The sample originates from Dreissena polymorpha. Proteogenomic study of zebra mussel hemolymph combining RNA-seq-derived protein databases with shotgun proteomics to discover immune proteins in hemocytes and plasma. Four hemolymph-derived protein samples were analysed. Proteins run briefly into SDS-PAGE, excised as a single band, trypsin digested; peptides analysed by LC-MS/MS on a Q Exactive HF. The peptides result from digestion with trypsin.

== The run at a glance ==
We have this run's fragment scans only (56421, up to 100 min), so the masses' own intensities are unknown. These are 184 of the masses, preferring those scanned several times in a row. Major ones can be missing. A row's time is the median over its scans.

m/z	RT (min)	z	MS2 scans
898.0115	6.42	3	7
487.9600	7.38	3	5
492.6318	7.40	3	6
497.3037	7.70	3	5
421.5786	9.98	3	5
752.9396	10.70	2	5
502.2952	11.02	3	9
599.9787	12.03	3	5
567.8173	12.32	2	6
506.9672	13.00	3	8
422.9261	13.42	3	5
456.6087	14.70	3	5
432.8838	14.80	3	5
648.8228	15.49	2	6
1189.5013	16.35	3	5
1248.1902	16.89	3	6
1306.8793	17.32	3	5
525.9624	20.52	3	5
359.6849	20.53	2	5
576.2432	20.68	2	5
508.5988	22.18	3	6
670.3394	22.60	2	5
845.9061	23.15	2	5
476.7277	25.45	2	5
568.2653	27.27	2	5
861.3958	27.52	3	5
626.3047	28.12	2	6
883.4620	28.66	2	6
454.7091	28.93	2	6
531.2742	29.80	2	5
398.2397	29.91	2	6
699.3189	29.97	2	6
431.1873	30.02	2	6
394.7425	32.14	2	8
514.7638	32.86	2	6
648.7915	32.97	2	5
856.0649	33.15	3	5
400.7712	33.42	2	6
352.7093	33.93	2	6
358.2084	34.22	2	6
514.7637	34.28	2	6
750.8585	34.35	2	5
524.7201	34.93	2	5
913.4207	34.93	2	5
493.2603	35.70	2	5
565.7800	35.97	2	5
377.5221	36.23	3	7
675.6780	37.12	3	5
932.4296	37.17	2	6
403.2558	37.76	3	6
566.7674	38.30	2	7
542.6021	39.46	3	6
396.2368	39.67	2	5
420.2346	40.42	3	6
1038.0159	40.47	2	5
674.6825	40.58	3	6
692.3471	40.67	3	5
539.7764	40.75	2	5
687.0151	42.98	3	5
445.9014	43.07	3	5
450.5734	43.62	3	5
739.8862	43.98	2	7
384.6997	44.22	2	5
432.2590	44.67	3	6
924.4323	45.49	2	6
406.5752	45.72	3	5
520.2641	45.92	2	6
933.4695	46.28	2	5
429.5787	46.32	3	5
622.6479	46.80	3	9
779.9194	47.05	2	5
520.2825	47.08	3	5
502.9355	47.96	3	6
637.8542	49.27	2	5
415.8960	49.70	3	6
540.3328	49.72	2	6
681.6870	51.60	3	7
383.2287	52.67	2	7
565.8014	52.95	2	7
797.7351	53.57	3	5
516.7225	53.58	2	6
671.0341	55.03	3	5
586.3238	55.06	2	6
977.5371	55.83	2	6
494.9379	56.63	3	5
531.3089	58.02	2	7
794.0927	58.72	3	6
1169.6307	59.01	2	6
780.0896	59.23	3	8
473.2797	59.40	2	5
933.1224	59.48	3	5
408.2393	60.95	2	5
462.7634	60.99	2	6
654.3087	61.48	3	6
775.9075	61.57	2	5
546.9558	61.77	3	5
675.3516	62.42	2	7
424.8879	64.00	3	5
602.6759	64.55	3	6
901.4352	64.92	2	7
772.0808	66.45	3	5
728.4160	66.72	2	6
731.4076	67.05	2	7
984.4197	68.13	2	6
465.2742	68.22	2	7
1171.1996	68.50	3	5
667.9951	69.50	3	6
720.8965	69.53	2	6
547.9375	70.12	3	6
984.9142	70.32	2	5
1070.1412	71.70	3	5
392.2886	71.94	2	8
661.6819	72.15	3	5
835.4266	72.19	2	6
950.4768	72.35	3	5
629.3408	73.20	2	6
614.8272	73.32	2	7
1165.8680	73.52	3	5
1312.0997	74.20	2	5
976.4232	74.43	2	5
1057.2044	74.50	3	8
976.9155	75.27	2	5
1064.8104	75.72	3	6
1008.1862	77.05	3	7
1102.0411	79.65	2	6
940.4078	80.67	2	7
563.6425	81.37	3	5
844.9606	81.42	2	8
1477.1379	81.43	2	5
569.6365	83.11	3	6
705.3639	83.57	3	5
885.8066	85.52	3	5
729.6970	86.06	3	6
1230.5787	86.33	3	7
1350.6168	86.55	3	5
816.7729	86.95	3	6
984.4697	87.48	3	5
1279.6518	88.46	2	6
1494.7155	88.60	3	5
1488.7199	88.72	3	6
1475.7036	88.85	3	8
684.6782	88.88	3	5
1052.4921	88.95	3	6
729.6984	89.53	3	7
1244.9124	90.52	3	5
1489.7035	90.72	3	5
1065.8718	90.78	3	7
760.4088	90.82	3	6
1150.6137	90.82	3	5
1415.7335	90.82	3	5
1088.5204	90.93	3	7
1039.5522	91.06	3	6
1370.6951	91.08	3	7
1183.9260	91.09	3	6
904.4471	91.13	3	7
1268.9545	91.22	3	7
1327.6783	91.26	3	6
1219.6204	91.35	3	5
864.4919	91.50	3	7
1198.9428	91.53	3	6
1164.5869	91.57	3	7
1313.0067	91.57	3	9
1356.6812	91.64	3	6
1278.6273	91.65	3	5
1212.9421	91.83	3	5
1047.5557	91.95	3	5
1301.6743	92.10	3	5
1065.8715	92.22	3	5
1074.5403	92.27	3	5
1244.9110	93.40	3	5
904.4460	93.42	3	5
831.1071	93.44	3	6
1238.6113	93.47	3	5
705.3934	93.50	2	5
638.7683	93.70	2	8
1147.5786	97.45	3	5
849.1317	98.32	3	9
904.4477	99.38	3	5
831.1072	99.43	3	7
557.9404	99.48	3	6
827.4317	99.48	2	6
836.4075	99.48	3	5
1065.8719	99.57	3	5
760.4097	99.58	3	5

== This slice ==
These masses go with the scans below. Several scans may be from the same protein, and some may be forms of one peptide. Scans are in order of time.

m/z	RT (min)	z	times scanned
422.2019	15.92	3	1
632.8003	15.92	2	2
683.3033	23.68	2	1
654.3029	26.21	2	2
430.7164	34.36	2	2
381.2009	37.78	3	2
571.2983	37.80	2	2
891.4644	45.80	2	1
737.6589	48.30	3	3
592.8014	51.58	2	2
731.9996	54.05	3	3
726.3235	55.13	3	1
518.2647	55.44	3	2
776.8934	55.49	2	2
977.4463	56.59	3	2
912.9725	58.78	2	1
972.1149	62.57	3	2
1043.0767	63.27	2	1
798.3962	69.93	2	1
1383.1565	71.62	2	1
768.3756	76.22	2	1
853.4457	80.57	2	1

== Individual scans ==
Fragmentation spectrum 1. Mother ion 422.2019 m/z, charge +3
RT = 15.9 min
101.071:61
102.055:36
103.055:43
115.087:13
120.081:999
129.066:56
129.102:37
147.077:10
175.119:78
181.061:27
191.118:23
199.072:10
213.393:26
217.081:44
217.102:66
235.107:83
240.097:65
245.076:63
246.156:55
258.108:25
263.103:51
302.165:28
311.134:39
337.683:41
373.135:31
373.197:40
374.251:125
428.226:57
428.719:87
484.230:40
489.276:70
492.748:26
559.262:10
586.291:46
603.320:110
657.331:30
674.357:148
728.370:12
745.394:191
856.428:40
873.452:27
Ion assignments: 120.08 is imm F, 745.39 is y7, 674.36 is y6, 374.25 is y3, 603.32 is y5, 428.72 is y8-NH3++, 235.11 is a2, 175.12 is y1, 489.28 is y4, 240.10 is int(EQ-H2O), 245.08 is int(DE), 101.07 is imm Q, 428.23 is y8-H2O++, 246.16 is y2, 263.10 is b2, 586.29 is y5-NH3, 217.08 is int(DE-CO), 337.68 is y6++, 373.20 is y7++, 856.43 is y8-NH3, 102.06 is imm E, 373.14 is int(DEQ), 657.33 is y6-NH3, 302.17 is y5++, 873.45 is y8, 492.75 is y9-H2O++, 258.11 is int(EQ), 728.37 is y7-NH3, 559.26 is y10++
Best match: FDEQAANDKAR
Confidence: 99%

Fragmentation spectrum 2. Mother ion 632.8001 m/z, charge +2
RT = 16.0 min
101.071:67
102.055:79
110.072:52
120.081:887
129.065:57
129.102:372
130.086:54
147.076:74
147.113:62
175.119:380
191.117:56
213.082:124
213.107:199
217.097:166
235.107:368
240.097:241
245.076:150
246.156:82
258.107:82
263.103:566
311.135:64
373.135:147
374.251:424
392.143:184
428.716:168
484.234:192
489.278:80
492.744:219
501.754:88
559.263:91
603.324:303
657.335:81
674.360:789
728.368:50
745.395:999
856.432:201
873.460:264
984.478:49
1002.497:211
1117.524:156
Same neutral mass as scan 1, in a different charge state and at about the same time. The peaks in common include scan 1's y2, y3, y4, y5, y6, y7, y8 and y10++.
Ion assignments: 745.40 is y7, 120.08 is imm F, 674.36 is y6, 263.10 is b2, 374.25 is y3, 175.12 is y1, 235.11 is a2, 603.32 is y5, 873.46 is y8, 240.10 is int(EQ-H2O), 492.74 is y9-H2O++, 1002.50 is y9, 856.43 is y8-NH3, 392.14 is b3, 428.72 is y8-NH3++, 1117.52 is y10, 245.08 is int(DE), 373.14 is int(DEQ), 559.26 is y10++, 501.75 is y9++, 246.16 is y2, 258.11 is int(EQ), 657.34 is y6-NH3, 489.28 is y4, 102.06 is imm E, 101.07 is imm Q, 728.37 is y7-NH3, 984.48 is y9-H2O
Best match: FDEQAANDKAR
Confidence: 99%

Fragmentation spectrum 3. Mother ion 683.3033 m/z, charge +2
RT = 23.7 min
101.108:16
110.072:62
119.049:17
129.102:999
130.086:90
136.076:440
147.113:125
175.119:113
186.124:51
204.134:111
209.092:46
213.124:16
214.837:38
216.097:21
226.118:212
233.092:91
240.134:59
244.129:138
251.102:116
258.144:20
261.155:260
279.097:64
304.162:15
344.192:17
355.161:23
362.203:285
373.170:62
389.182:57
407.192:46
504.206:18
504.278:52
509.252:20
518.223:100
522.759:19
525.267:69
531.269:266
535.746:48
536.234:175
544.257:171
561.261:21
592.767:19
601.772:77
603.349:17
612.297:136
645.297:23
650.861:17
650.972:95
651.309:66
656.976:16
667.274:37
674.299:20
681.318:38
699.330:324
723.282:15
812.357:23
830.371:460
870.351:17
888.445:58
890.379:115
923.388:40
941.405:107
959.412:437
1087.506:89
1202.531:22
Ion assignments: 129.10 is y1-H2O, 830.37 is y8, 136.08 is imm Y, 959.41 is y9, 699.33 is y7, 362.20 is y4, 261.16 is y3, 536.23 is b4, 544.26 is y10++, 244.13 is y3-NH3, 612.30 is y6, 147.11 is y1, 251.10 is a2, 204.13 is y2, 941.41 is y9-H2O, 518.22 is b4-H2O, 130.09 is y1-NH3, 1087.51 is y10, 601.77 is y11++, 525.27 is y5, 279.10 is b2, 373.17 is int(DKE), 240.13 is int(KE-H2O), 389.18 is b3-H2O, 186.12 is y2-H2O, 535.75 is y10-NH3++, 407.19 is b3, 681.32 is y7-H2O, 667.27 is b5, 355.16 is int(DKE-H2O), 812.36 is y8-H2O, 1202.53 is y11, 216.10 is int(TGG), 674.30 is parent-H2O++, 258.14 is int(KE), 592.77 is y11-H2O++, 344.19 is y4-H2O, 101.11 is imm K
Best match: YDKEMSSYTGGK
Confidence: 99%

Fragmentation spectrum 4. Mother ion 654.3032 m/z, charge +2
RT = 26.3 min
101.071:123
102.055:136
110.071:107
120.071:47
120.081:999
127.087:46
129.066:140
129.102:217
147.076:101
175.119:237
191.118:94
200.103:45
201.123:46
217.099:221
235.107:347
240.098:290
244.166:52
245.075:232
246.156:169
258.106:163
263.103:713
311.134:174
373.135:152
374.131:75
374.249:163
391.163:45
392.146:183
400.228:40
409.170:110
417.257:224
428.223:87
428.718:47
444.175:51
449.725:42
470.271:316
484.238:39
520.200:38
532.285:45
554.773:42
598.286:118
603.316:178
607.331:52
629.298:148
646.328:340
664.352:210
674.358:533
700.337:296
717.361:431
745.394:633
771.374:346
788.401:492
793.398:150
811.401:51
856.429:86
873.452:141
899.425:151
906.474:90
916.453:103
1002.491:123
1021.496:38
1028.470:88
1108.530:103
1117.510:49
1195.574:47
Relative to scan 2, the neutral mass is about 43.01 Da heavier. Recurring here: that scan's b2, b3, y1 and y2. Moved by the same mass: scan 2's y3 to 417.26, y4 to 532.29, y5 to 646.33, y6 to 717.36, y7 to 788.40.
Ion assignments: 120.08 is imm F, 263.10 is b2, 788.40 is y7, 717.36 is y6, 235.11 is a2, 771.37 is y7-NH3, 646.33 is y5, 700.34 is y6-NH3, 175.12 is y1, 245.08 is int(DE), 417.26 is y3, 392.15 is b3, 246.16 is y2, 373.14 is int(DEQ), 899.43 is y8-NH3, 629.30 is y5-NH3, 102.06 is imm E, 101.07 is imm Q, 916.45 is y8, 1028.47 is y9-NH3, 374.13 is b3-H2O, 444.18 is int(DEQA), 532.29 is y4, 200.10 is int(QA), 449.73 is y8-H2O++, 400.23 is y3-NH3, 520.20 is b4
Best match: FDEQAANDK[Carbamyl]AR
Confidence: 90%

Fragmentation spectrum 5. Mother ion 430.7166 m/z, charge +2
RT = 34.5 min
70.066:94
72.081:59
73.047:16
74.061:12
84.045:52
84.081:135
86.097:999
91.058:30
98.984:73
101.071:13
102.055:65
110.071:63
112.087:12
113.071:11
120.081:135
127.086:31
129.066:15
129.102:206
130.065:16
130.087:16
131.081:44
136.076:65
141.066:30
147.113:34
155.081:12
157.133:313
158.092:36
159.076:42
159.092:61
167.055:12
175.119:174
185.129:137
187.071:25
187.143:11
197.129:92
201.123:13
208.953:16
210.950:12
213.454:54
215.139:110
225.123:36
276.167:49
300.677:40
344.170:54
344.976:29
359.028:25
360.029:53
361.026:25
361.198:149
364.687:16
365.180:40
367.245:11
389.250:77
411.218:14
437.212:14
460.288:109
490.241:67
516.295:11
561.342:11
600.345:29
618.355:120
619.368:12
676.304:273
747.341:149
Ion assignments: 86.10 is imm L/I, 157.13 is a2, 676.30 is y5, 175.12 is y1, 747.34 is y6, 361.20 is y2, 185.13 is b2, 490.24 is y3, 102.06 is imm E, 159.09 is imm W, 344.17 is y2-NH3, 84.05 is imm E-H2O, 159.08 is int(GE-CO), 158.09 is y1-NH3, 187.07 is int(GE), 129.07 is int(AG), 101.07 is int(AG-CO), 112.09 is imm R-NH3
Best match: LAGEEWR
Confidence: 98%

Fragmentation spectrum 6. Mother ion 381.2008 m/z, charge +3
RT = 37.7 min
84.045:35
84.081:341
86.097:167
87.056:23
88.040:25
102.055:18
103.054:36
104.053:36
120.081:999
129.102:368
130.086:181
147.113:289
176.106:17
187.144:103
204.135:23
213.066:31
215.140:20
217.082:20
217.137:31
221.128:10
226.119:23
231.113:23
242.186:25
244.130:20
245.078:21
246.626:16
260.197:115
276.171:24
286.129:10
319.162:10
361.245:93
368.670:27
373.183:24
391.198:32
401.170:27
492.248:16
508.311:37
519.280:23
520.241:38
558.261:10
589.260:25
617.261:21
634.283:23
Ion assignments: 120.08 is imm F, 129.10 is y1-H2O, 84.08 is imm K-NH3, 147.11 is y1, 130.09 is y1-NH3, 86.10 is imm L/I, 260.20 is y2, 187.14 is int(TL-CO), 361.25 is y3, 520.24 is b4, 508.31 is y4, 84.05 is imm E-H2O, 391.20 is b3, 88.04 is imm D, 242.19 is y2-H2O, 276.17 is b2, 373.18 is b3-H2O, 634.28 is b5, 87.06 is imm N, 245.08 is int(DE), 617.26 is b5-NH3, 244.13 is int(KD), 217.08 is int(DE-CO), 215.14 is int(TL), 102.06 is imm E, 492.25 is a4
Best match: FKDENFTLK
Confidence: 99%

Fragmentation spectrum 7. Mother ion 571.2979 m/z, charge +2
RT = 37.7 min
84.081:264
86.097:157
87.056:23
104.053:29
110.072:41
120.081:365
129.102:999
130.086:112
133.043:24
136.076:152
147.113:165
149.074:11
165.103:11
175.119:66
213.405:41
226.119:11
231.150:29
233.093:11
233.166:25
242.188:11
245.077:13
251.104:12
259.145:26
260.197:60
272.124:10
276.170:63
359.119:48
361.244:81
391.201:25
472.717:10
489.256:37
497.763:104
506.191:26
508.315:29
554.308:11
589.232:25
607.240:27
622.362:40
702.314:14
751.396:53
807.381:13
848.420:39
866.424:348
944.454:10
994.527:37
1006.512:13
The same neutral mass as scan 6, in a different charge state and at about the same time. Shared peaks include that scan's b2, b3, y1, y2, y3 and y4.
Ion assignments: 129.10 is y1-H2O, 120.08 is imm F, 866.42 is y7, 84.08 is imm K-NH3, 147.11 is y1, 86.10 is imm L/I, 130.09 is y1-NH3, 497.76 is y8++, 361.24 is y3, 276.17 is b2, 260.20 is y2, 751.40 is y6, 359.12 is int(DEN), 622.36 is y5, 848.42 is y7-H2O, 994.53 is y8, 489.26 is y8-NH3++, 508.32 is y4, 259.15 is b2-NH3, 506.19 is int(DENF), 391.20 is b3, 87.06 is imm N, 245.08 is int(DE), 242.19 is y2-H2O
Best match: FKDENFTLK
Confidence: 99%

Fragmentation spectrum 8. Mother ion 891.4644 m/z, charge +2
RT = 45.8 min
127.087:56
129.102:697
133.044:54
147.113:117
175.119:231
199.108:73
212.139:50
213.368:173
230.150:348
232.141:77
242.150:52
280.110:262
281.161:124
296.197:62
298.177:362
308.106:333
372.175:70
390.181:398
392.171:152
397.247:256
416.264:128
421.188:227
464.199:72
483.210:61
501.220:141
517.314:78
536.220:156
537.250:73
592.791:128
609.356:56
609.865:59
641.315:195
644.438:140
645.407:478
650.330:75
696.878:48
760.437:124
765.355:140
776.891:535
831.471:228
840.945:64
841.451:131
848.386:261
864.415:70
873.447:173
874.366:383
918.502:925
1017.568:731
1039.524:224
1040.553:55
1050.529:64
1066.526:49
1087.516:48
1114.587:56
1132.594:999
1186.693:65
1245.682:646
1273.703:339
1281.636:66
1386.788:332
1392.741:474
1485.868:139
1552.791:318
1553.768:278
Ion assignments: 1132.59 is y11, 918.50 is y9, 1017.57 is y10, 1245.68 is y12, 776.89 is y14++, 645.41 is y6, 1392.74 is y13, 390.18 is b3, 230.15 is b2, 308.11 is int(C[Carbamidomethyl]F), 1552.79 is y14, 280.11 is int(C[Carbamidomethyl]F-CO), 175.12 is y1, 831.47 is y8, 421.19 is int(C[Carbamidomethyl]FL), 536.22 is int(C[Carbamidomethyl]FLD), 765.36 is b6, 416.26 is y4, 760.44 is y7, 517.31 is y5, 232.14 is y2, 650.33 is b5, 537.25 is b4, 372.18 is b3-H2O, 864.42 is b7, 840.95 is y15++, 1114.59 is y11-H2O, 133.04 is imm C(cam), 242.15 is int(ALG), 212.14 is b2-H2O, 696.88 is y13++
Best match: TKC[Carbamidomethyl]FLDVSADKTALGR
Confidence: 99%

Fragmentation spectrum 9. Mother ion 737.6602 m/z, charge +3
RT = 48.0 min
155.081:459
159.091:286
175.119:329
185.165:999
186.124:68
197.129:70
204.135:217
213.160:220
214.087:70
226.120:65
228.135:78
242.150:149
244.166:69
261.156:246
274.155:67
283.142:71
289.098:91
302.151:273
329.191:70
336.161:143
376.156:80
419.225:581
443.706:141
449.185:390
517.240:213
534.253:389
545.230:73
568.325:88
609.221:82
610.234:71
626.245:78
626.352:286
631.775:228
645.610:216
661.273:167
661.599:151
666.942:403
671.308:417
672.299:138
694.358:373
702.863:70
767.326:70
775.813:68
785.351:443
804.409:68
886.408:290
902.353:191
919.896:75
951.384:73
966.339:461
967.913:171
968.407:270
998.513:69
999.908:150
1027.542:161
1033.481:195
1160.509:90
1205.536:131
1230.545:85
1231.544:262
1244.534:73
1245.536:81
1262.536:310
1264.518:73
Ion assignments: 185.17 is a2, 419.23 is y5, 155.08 is int(PG), 785.35 is y8, 671.31 is y7, 666.94 is y19+++, 449.19 is int(PGFM[Oxidation]), 534.25 is y6, 1262.54 is y13, 886.41 is y9, 302.15 is int(PGF), 968.41 is y19-CH4SO++ 13C, 261.16 is y3, 631.78 is y13++, 213.16 is b2, 204.14 is y2, 517.24 is y10++, 1033.48 is y10, 967.91 is y19-CH4SO++, 999.91 is y19++, 336.16 is y7++, 443.71 is y9++, 1205.54 is y12, 289.10 is int(C[Carbamidomethyl]Q), 609.22 is int(PGFM[Oxidation]C[Carbamidomethyl]), 1245.54 is y13-H2O 13C, 1244.53 is y13-H2O, 951.38 is y18++, 775.81 is y15++, 186.12 is y2-H2O
Best match: VIPGFM[Oxidation]C[Carbamidomethyl]QGGDFTNHN[Deamidated]GTGGK
Confidence: 95%

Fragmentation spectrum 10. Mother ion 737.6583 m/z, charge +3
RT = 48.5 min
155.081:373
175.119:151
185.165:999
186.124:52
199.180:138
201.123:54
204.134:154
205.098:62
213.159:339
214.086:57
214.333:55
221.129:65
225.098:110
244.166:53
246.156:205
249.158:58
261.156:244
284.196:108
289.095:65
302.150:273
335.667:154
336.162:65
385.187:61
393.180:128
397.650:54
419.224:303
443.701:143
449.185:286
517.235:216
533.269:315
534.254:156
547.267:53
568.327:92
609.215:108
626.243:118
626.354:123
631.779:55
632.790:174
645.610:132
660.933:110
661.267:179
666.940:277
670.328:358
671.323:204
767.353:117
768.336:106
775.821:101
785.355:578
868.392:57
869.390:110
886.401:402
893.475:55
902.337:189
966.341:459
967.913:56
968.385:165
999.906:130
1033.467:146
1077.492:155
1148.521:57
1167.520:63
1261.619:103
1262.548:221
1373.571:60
The same precursor as scan 9. Recurring here: scan 9's y9++, y10, y10++, y13, y13++, y15++, y19++ and y19+++.
Ion assignments: 185.17 is a2, 785.36 is y8, 886.40 is y9, 155.08 is int(PG), 213.16 is b2, 419.22 is y5, 449.19 is int(PGFM[Oxidation]), 666.94 is y19+++, 302.15 is int(PGF), 261.16 is y3, 1262.55 is y13, 517.24 is y10++, 671.32 is y7, 534.25 is y6, 204.13 is y2, 1033.47 is y10, 443.70 is y9++, 999.91 is y19++, 393.18 is y8++, 767.35 is y8-H2O, 609.22 is int(PGFM[Oxidation]C[Carbamidomethyl]), 768.34 is y8-NH3, 775.82 is y15++, 289.10 is int(C[Carbamidomethyl]Q), 336.16 is y7++, 205.10 is int(GF), 1373.57 is y14-NH3, 868.39 is y9-H2O, 967.91 is y19-CH4SO++, 631.78 is y13++, 186.12 is y2-H2O
Best match: VIPGFM[Oxidation]C[Carbamidomethyl]QGGDFTNHN[Deamidated]GTGGK
Confidence: 50%
Lower-ranked matches: VIPGFM[Oxidation]C[Carbamidomethyl]QGGDFTN[Deamidated]HNGTGGK, 40%; VIP[Oxidation]GFMC[Carbamidomethyl]QGGDFTN[Deamidated]HNGTGGK, 10%
Same sequence; the site is what is uncertain.

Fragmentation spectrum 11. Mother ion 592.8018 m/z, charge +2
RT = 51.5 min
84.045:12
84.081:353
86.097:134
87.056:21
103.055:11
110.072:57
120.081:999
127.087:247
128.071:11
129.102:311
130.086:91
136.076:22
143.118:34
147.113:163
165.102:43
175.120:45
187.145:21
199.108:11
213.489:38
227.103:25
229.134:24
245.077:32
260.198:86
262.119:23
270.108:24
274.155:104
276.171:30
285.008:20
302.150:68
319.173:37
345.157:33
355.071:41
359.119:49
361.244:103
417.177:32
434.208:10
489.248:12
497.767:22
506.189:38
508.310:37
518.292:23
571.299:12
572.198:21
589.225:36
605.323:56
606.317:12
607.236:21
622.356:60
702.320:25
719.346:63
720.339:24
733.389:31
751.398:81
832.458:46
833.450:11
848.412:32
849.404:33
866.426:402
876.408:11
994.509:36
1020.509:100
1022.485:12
Ion assignments: nothing assigned
Best match: no peptide assigned

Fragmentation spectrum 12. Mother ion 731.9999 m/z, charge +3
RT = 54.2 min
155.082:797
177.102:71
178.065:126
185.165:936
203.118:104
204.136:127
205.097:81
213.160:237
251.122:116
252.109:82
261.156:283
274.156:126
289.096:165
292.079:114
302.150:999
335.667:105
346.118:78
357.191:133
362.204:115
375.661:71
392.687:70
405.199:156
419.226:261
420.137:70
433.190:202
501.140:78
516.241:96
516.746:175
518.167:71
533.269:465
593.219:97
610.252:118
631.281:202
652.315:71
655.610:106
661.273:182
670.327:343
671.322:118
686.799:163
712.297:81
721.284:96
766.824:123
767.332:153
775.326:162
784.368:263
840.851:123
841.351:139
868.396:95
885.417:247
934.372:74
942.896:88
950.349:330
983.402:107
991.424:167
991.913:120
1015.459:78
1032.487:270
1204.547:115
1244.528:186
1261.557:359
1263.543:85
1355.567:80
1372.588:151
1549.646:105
Compared with scan 9, this peptide measures about 16.98 Da lighter. Recurring here: that scan's b2, y2, y3 and y5. Moved by the same mass, divided by the ion's charge: that scan's y18++ to 942.90, y19++ to 991.42.
Ion assignments: 302.15 is int(PGF), 185.17 is a2, 155.08 is int(PG), 533.27 is y6, 1261.56 is y13, 670.33 is y7, 261.16 is y3, 1032.49 is y10, 784.37 is y8, 419.23 is y5, 885.42 is y9, 213.16 is b2, 631.28 is y13++, 433.19 is int(PGFM), 1244.53 is y13-NH3, 516.75 is y10++, 991.42 is y19++, 289.10 is int(C[Carbamidomethyl]Q), 686.80 is y14-NH3++, 775.33 is y15++, 1372.59 is y14-NH3, 841.35 is y16++ 13C, 204.14 is y2, 840.85 is y16++, 362.20 is y4, 292.08 is int(MC[Carbamidomethyl]), 1549.65 is y15, 335.67 is y7++, 593.22 is int(PGFMC[Carbamidomethyl]), 721.28 is int(PGFMC[Carbamidomethyl]Q), 516.24 is y6-NH3, 868.40 is y9-NH3, 942.90 is y18++, 252.11 is int(NH), 205.10 is int(GF), 1015.46 is y10-NH3, 346.12 is int(C[Carbamidomethyl]QG), 934.37 is y18-NH3++, 177.10 is int(GF-CO), 652.32 is y7-H2O, 420.14 is int(MC[Carbamidomethyl]Q), 392.69 is y8++
Best match: VIPGFMC[Carbamidomethyl]QGGDFTNHNGTGGK
Confidence: 99%

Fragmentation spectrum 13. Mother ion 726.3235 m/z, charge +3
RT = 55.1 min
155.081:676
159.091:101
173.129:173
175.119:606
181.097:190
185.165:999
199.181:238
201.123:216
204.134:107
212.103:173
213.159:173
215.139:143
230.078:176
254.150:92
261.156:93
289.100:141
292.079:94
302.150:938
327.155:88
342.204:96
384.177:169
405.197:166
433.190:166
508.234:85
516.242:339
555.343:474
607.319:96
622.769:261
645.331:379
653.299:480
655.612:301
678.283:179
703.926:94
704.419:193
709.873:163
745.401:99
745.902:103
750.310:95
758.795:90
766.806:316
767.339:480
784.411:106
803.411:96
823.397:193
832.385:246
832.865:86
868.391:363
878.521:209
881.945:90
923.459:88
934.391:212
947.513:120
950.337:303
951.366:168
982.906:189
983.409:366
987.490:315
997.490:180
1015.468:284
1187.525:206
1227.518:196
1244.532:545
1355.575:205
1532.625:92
Against scan 12, this peptide measures about 17.03 Da lighter. Shared peaks include scan 12's b2, y2 and y3. Moved by the same mass, divided by the ion's charge: scan 12's y6 to 516.24, y7 to 653.30, y7++ to 327.16, y8 to 767.34, y8++ to 384.18.
Ion assignments: 185.17 is a2, 302.15 is int(PGF), 155.08 is int(PG), 1244.53 is y13, 653.30 is y7, 767.34 is y8, 983.41 is y19++ 13C, 868.39 is y9, 516.24 is y6, 766.81 is y15++, 1015.47 is y10, 622.77 is y13++, 934.39 is y18++, 1187.53 is y12, 1355.58 is y14-NH3, 1227.52 is y13-NH3, 982.91 is y19++, 678.28 is y14-NH3++, 230.08 is int(GGD), 213.16 is b2, 384.18 is y8++, 433.19 is int(PGFM), 289.10 is int(C[Carbamidomethyl]Q), 204.13 is y2, 750.31 is y8-NH3, 292.08 is int(MC[Carbamidomethyl]), 261.16 is y3, 1532.63 is y15, 327.16 is y7++, 508.23 is y10++
Best match: VIPGFMC[Carbamidomethyl]QGGDFTNHN[Ammonia-loss]GTGGK
Confidence: 70%

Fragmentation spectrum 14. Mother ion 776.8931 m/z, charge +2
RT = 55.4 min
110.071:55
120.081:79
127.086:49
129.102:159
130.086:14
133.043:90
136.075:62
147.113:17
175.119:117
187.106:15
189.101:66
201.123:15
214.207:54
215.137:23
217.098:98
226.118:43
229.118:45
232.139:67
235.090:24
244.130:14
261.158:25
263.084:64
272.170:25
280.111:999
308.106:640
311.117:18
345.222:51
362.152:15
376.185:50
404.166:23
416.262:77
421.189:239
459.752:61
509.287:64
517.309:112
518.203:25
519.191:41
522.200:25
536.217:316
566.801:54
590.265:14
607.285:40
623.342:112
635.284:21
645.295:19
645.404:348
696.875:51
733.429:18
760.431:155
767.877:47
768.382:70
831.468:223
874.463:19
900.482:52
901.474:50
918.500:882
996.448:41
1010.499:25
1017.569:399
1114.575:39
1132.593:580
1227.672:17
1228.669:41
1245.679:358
Against scan 8, this peptide measures about 229.14 Da lighter. Recurring here: that scan's y6, y7, y8, y9, y10, y11, y12 and y13++. Moved by the same mass: scan 8's b4 to 308.11 (b2 here), b5 to 421.19 (b3 here), b6 to 536.22 (b4 here), b7 to 635.28 (b5 here).
Ion assignments: 280.11 is a2, 918.50 is y9, 308.11 is b2, 1132.59 is y11, 1017.57 is y10, 1245.68 is y12, 645.40 is y6, 536.22 is b4, 421.19 is b3, 831.47 is y8, 760.43 is y7, 175.12 is y1, 623.34 is y12++, 517.31 is y5, 133.04 is a1, 120.08 is imm F, 416.26 is y4, 768.38 is parent-NH3++, 232.14 is y2, 509.29 is y10++, 459.75 is y9++, 566.80 is y11++, 900.48 is y9-H2O, 696.88 is y13++, 345.22 is y3, 376.19 is int(FLD), 901.47 is y9-NH3, 229.12 is int(LD), 1114.58 is y11-H2O, 261.16 is int(FL), 518.20 is b4-H2O, 635.28 is b5, 1227.67 is y12-H2O, 201.12 is int(LD-CO), 187.11 is int(VS), 244.13 is int(DK)
Best match: C[Carbamidomethyl]FLDVSADKTALGR
Confidence: 99%

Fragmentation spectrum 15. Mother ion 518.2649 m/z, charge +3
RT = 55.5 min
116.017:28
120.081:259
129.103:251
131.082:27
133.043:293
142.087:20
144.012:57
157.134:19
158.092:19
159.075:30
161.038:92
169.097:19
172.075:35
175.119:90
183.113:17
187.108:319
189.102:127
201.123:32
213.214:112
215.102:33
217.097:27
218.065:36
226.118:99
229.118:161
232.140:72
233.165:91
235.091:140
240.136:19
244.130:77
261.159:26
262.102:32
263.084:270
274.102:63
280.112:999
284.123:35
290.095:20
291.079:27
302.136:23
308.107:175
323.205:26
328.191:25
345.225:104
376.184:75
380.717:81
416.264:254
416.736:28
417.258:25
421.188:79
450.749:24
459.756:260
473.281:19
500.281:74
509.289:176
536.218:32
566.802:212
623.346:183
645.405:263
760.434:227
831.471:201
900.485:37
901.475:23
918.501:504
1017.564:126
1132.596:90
Same neutral mass as scan 14, in a different charge state and at about the same time. The peaks in common include scan 14's y8, y9, y9++, y10, y10++, y11, y11++ and y12++.
Ion assignments: 280.11 is a2, 918.50 is y9, 187.11 is int(VS), 133.04 is a1, 645.41 is y6, 459.76 is y9++, 120.08 is imm F, 416.26 is y4, 760.43 is y7, 566.80 is y11++, 831.47 is y8, 623.35 is y12++, 509.29 is y10++, 308.11 is b2, 229.12 is int(LD), 1017.56 is y10, 345.23 is y3, 233.17 is int(FL-CO), 1132.60 is y11, 175.12 is y1, 380.72 is y7++, 421.19 is b3, 244.13 is int(DK), 376.18 is int(FLD), 500.28 is y5-NH3, 232.14 is y2, 274.10 is int(SAD), 900.49 is y9-H2O, 284.12 is int(DVS-H2O), 215.10 is int(DV), 201.12 is int(LD-CO), 536.22 is b4, 159.08 is int(SA), 131.08 is int(SA-CO), 261.16 is int(FL), 323.21 is y6++, 450.75 is y9-H2O++, 302.14 is int(DVS), 901.48 is y9-NH3, 290.10 is b2-H2O, 169.10 is int(VS-H2O), 158.09 is y1-NH3
Best match: C[Carbamidomethyl]FLDVSADKTALGR
Confidence: 99%

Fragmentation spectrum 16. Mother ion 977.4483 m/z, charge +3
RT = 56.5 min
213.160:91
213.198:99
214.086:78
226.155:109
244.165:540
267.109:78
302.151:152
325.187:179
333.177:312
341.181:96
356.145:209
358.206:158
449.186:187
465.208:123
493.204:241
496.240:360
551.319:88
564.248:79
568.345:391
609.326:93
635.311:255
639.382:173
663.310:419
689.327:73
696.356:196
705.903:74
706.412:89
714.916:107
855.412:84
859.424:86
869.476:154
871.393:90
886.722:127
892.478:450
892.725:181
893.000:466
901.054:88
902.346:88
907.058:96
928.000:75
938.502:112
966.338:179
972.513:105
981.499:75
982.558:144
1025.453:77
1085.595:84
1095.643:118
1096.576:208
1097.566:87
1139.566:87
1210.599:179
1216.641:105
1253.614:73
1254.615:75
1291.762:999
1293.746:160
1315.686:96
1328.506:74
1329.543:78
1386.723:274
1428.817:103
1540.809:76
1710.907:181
Ion assignments: nothing assigned
Best match: no confident match

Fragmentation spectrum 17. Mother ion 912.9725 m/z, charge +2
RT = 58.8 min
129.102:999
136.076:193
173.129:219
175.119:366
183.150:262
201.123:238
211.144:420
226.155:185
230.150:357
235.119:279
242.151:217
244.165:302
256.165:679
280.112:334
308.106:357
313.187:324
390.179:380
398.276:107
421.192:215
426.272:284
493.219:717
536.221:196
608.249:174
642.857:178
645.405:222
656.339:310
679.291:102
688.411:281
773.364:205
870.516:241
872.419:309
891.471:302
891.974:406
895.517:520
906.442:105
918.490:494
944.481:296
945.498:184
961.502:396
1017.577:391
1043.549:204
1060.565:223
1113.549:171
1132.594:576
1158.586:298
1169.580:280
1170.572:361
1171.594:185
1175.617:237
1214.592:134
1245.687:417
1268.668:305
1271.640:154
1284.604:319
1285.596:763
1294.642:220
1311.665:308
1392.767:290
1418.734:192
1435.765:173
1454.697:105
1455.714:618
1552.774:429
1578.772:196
Ion assignments: 1132.59 is y11, 918.49 is y9, 1552.77 is y14, 1245.69 is y12, 1017.58 is y10, 175.12 is y1, 1392.77 is y13, 645.41 is y6
Best match: TK[Carbamyl]C[Carbamidomethyl]FLDVSADKTALGR
Confidence: 15%
Lower-ranked matches: TKC[Carbamidomethyl]FLDVSADK[Carbamyl]TALGR, 10%
Same sequence; the site is what is uncertain.

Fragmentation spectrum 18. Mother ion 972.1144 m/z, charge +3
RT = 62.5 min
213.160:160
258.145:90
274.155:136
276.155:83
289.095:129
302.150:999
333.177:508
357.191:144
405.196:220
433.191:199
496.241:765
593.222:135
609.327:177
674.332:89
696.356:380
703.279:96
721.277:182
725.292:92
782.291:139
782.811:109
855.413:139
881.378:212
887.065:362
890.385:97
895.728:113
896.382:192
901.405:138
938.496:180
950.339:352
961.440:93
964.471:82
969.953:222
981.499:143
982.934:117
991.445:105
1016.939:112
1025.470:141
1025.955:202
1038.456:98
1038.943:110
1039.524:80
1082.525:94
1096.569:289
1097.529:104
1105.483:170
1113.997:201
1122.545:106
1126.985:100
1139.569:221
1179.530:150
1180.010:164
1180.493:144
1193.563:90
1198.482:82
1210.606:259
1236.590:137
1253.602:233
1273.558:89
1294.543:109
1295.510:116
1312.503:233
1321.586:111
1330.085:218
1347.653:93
Ion assignments: nothing assigned
Best match: no confident match

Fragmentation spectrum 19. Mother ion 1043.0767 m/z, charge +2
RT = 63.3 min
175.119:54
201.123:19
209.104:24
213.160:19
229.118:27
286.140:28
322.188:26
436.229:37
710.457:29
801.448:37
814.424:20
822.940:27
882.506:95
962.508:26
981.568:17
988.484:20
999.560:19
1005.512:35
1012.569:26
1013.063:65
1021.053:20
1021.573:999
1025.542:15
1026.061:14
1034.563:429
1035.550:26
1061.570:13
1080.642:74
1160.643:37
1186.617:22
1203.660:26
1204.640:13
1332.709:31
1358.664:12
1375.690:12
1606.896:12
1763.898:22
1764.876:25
Ion assignments: 1034.56 is parent-NH3++, 882.51 is b8, 1080.64 is b10, 175.12 is y1, 436.23 is y3, 1005.51 is y8, 710.46 is b6, 822.94 is y14++, 322.19 is y2, 1186.62 is y10-NH3, 988.48 is y8-NH3, 814.42 is y14-NH3++, 213.16 is b2, 981.57 is b9, 1375.69 is y12, 1358.66 is y12-NH3
Best match: IVVELRGDVVPK[Carbamyl]TAENFR
Confidence: 85%

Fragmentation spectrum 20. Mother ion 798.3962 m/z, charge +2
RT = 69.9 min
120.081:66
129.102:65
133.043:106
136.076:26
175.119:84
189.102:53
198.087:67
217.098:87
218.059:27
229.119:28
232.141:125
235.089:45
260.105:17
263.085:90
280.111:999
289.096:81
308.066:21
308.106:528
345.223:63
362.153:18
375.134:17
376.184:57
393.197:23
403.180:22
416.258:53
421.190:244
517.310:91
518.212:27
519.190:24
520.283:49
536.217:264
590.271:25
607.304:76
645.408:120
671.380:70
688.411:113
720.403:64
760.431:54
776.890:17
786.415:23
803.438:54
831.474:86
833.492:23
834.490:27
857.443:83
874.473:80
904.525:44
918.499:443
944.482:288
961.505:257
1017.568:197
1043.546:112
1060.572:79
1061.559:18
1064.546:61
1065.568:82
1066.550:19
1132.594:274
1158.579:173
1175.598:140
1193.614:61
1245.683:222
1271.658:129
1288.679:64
Against scan 15, the neutral mass is about 43.00 Da heavier. The peaks in common include scan 15's b2, b3, b4, y1, y2, y3 and y4. Moved by the same mass: scan 15's y6 to 688.41, y7 to 803.44, y8 to 874.47, y9 to 961.51, y10 to 1060.57.
Ion assignments: 280.11 is a2, 308.11 is b2, 944.48 is y9-NH3, 536.22 is b4, 961.51 is y9, 421.19 is b3, 1158.58 is y11-NH3, 1175.60 is y11, 1271.66 is y12-NH3, 232.14 is y2, 688.41 is y6, 1043.55 is y10-NH3, 133.04 is a1, 517.31 is y5, 175.12 is y1, 857.44 is y8-NH3, 874.47 is y8, 1060.57 is y10, 671.38 is y6-NH3, 120.08 is imm F, 1288.68 is y12, 345.22 is y3, 376.18 is int(FLD), 803.44 is y7, 416.26 is y4, 229.12 is int(LD), 518.21 is b4-H2O, 393.20 is a3, 786.42 is y7-NH3, 403.18 is b3-H2O
Best match: C[Carbamidomethyl]FLDVSADK[Carbamyl]TALGR
Confidence: 90%

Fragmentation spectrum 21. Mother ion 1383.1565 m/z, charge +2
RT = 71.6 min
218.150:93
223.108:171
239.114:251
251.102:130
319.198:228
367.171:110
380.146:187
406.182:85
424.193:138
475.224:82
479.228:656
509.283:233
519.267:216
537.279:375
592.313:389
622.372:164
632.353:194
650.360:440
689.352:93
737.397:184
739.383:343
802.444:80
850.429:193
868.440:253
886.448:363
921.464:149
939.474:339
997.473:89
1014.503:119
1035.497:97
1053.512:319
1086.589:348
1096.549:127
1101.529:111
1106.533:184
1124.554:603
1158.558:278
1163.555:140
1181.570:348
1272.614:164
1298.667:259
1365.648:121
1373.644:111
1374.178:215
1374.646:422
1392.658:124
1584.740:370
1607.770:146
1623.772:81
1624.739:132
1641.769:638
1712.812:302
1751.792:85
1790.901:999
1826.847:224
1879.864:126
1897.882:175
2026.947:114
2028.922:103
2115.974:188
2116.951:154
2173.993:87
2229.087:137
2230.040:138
Ion assignments: 479.23 is y4, 1641.77 is y15, 1124.55 is b12, 650.36 is b7, 1374.65 is parent-NH3++, 592.31 is y5, 537.28 is b6, 1584.74 is y14, 886.45 is y7, 1181.57 is b13, 739.38 is y6, 939.47 is b10, 1053.51 is b11, 1712.81 is y16, 1158.56 is y10, 868.44 is b9, 239.11 is b2, 509.28 is a6, 319.20 is y3, 1826.85 is y17, 519.27 is b6-H2O, 1374.18 is parent-H2O++, 632.35 is b7-H2O, 850.43 is b9-H2O, 2115.97 is y20, 737.40 is b8, 1106.53 is b12-H2O, 1897.88 is y18, 1272.61 is y11, 921.46 is b10-H2O, 1607.77 is b17, 1163.56 is b13-H2O, 424.19 is b5, 1624.74 is y15-NH3, 1096.55 is a12, 1879.86 is b20, 1392.66 is b15, 1014.50 is y8, 2026.95 is b21, 1101.53 is y9, 1373.64 is y12, 367.17 is b4, 2028.92 is y19, 1035.50 is b11-H2O, 218.15 is y2, 997.47 is y8-NH3, 2173.99 is b22, 1751.79 is b19, 406.18 is b5-H2O, 1623.77 is y15-H2O
Best match: HTGAGILSMANAGPNTNGSQFFLC[Carbamidomethyl]TAK
Confidence: 99%

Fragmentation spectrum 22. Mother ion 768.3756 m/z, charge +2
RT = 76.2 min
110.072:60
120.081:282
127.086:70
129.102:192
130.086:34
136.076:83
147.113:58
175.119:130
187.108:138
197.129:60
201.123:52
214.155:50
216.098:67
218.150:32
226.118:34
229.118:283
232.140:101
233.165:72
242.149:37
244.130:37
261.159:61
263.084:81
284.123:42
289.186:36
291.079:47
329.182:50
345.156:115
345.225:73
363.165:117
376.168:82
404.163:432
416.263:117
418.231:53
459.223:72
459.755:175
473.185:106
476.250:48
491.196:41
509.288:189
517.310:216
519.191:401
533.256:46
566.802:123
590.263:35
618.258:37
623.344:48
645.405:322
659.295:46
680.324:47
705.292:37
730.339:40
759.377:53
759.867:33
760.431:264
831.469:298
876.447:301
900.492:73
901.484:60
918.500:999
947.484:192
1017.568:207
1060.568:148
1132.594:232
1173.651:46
Relative to scan 14, the neutral mass is about 17.04 Da lighter. The peaks in common include that scan's y8, y9, y9++, y10, y10++, y11, y11++ and y12++. Moved by the same mass: that scan's b2 to 291.08, b3 to 404.16, b4 to 519.19, b5 to 618.26.
Ion assignments: 918.50 is y9, 404.16 is b3, 519.19 is b4, 645.41 is y6, 831.47 is y8, 229.12 is int(LD), 120.08 is imm F, 760.43 is y7, 1132.59 is y11, 517.31 is y5, 1017.57 is y10, 509.29 is y10++, 459.76 is y9++, 187.11 is int(VS), 175.12 is y1, 566.80 is y11++, 416.26 is y4, 232.14 is y2, 376.17 is a3, 263.08 is a2, 345.23 is y3, 900.49 is y9-H2O, 233.17 is int(FL-CO), 261.16 is int(FL), 759.38 is parent-H2O++, 201.12 is int(LD-CO), 623.34 is y12++, 291.08 is b2, 491.20 is a4, 244.13 is int(DK), 242.15 is int(ALG), 618.26 is b5, 705.29 is b6, 590.26 is a5, 759.87 is parent-NH3++
Best match: C[Pyro-carbamidomethyl]FLDVSADKTALGR
Confidence: 75%

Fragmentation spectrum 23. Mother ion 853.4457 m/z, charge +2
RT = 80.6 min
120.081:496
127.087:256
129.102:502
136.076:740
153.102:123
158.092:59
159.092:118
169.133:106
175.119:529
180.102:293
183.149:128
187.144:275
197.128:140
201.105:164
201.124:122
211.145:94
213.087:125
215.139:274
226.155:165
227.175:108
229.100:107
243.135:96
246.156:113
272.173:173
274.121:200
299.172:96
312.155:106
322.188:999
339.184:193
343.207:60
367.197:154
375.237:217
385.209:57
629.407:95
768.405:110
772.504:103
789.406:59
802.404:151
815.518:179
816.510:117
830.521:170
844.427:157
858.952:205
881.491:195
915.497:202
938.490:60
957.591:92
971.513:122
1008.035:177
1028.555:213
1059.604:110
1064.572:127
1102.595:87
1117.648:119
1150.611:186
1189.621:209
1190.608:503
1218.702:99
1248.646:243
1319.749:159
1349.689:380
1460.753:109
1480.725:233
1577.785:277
Ion assignments: 322.19 is y2, 136.08 is imm Y, 175.12 is y1, 120.08 is imm F, 1349.69 is y11, 1577.79 is y13, 1248.65 is y10, 1480.73 is y12, 1028.56 is y8, 881.49 is y7, 339.18 is b3-H2O, 226.16 is b2, 201.11 is int(PM-CO), 844.43 is parent-H2O++, 768.41 is y6, 229.10 is int(PM), 938.49 is b8, 158.09 is y1-NH3
Best match: KPMTGYFLFLADFR
Confidence: 99%

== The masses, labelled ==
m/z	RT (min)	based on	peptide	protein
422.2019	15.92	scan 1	FDEQAANDKAR	HMG box domain-containing protein (A0A9D4JQ96)
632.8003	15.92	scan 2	FDEQAANDKAR	HMG box domain-containing protein (A0A9D4JQ96)
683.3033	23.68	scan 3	YDKEMSSYTGGK	HMG box domain-containing protein (A0A9D4JQ96)
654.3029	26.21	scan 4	FDEQAANDK[Carbamyl]AR	HMG box domain-containing protein (A0A9D4JQ96)
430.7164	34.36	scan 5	LAGEEWR	HMG box domain-containing protein (A0A9D4JQ96)
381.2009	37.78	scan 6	FKDENFTLK	Peptidyl-prolyl cis-trans isomerase (A0A9D4RLG6)
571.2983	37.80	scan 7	FKDENFTLK	Peptidyl-prolyl cis-trans isomerase (A0A9D4RLG6)
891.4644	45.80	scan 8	TKC[Carbamidomethyl]FLDVSADKTALGR	Peptidyl-prolyl cis-trans isomerase (A0A9D4RLG6)
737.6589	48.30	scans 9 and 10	VIPGFM[Oxidation]C[Carbamidomethyl]QGGDFTNHN[Deamidated]GTGGK	Peptidyl-prolyl cis-trans isomerase (A0A9D4RLG6)
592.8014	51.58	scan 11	unassigned	-
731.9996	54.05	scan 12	VIPGFMC[Carbamidomethyl]QGGDFTNHNGTGGK	Peptidyl-prolyl cis-trans isomerase (A0A9D4RLG6)
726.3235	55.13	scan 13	VIPGFMC[Carbamidomethyl]QGGDFTNHN[Ammonia-loss]GTGGK (uncertain)	Peptidyl-prolyl cis-trans isomerase (A0A9D4RLG6), if the peptide is right
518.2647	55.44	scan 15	C[Carbamidomethyl]FLDVSADKTALGR	Peptidyl-prolyl cis-trans isomerase (A0A9D4RLG6)
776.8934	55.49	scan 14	C[Carbamidomethyl]FLDVSADKTALGR	Peptidyl-prolyl cis-trans isomerase (A0A9D4RLG6)
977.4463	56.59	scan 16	unassigned	-
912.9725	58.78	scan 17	TK[Carbamyl]C[Carbamidomethyl]FLDVSADKTALGR (only a guess)	Peptidyl-prolyl cis-trans isomerase (A0A9D4RLG6), if the peptide is right
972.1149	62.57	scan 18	unassigned	-
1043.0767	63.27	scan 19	IVVELRGDVVPK[Carbamyl]TAENFR	Peptidyl-prolyl cis-trans isomerase (A0A9D4RLG6)
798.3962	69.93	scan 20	C[Carbamidomethyl]FLDVSADK[Carbamyl]TALGR	Peptidyl-prolyl cis-trans isomerase (A0A9D4RLG6)
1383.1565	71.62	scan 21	HTGAGILSMANAGPNTNGSQFFLC[Carbamidomethyl]TAK	Peptidyl-prolyl cis-trans isomerase (A0A9D4RLG6)
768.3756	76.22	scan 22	C[Pyro-carbamidomethyl]FLDVSADKTALGR (uncertain)	Peptidyl-prolyl cis-trans isomerase (A0A9D4RLG6), if the peptide is right
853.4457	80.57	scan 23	KPMTGYFLFLADFR	HMG box domain-containing protein (A0A9D4JQ96)

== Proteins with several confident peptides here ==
- Scans 1, 2, 3, 4, 5 and 23: 4 peptides of HMG box domain-containing protein (DPMN_122294, A0A9D4JQ96). These scans cover residues 71-93, 105-118 and 134-140 of its 198 residues.
- Scans 6, 7, 8, 9, 10, 12, 14, 15, 19, 20 and 21: 6 peptides of Peptidyl-prolyl cis-trans isomerase (DPMN_034982, A0A9D4RLG6). These scans cover residues 4-37, 56-76 and 83-118 of its 164 residues. Scans 13, 17 and 22 may belong here too.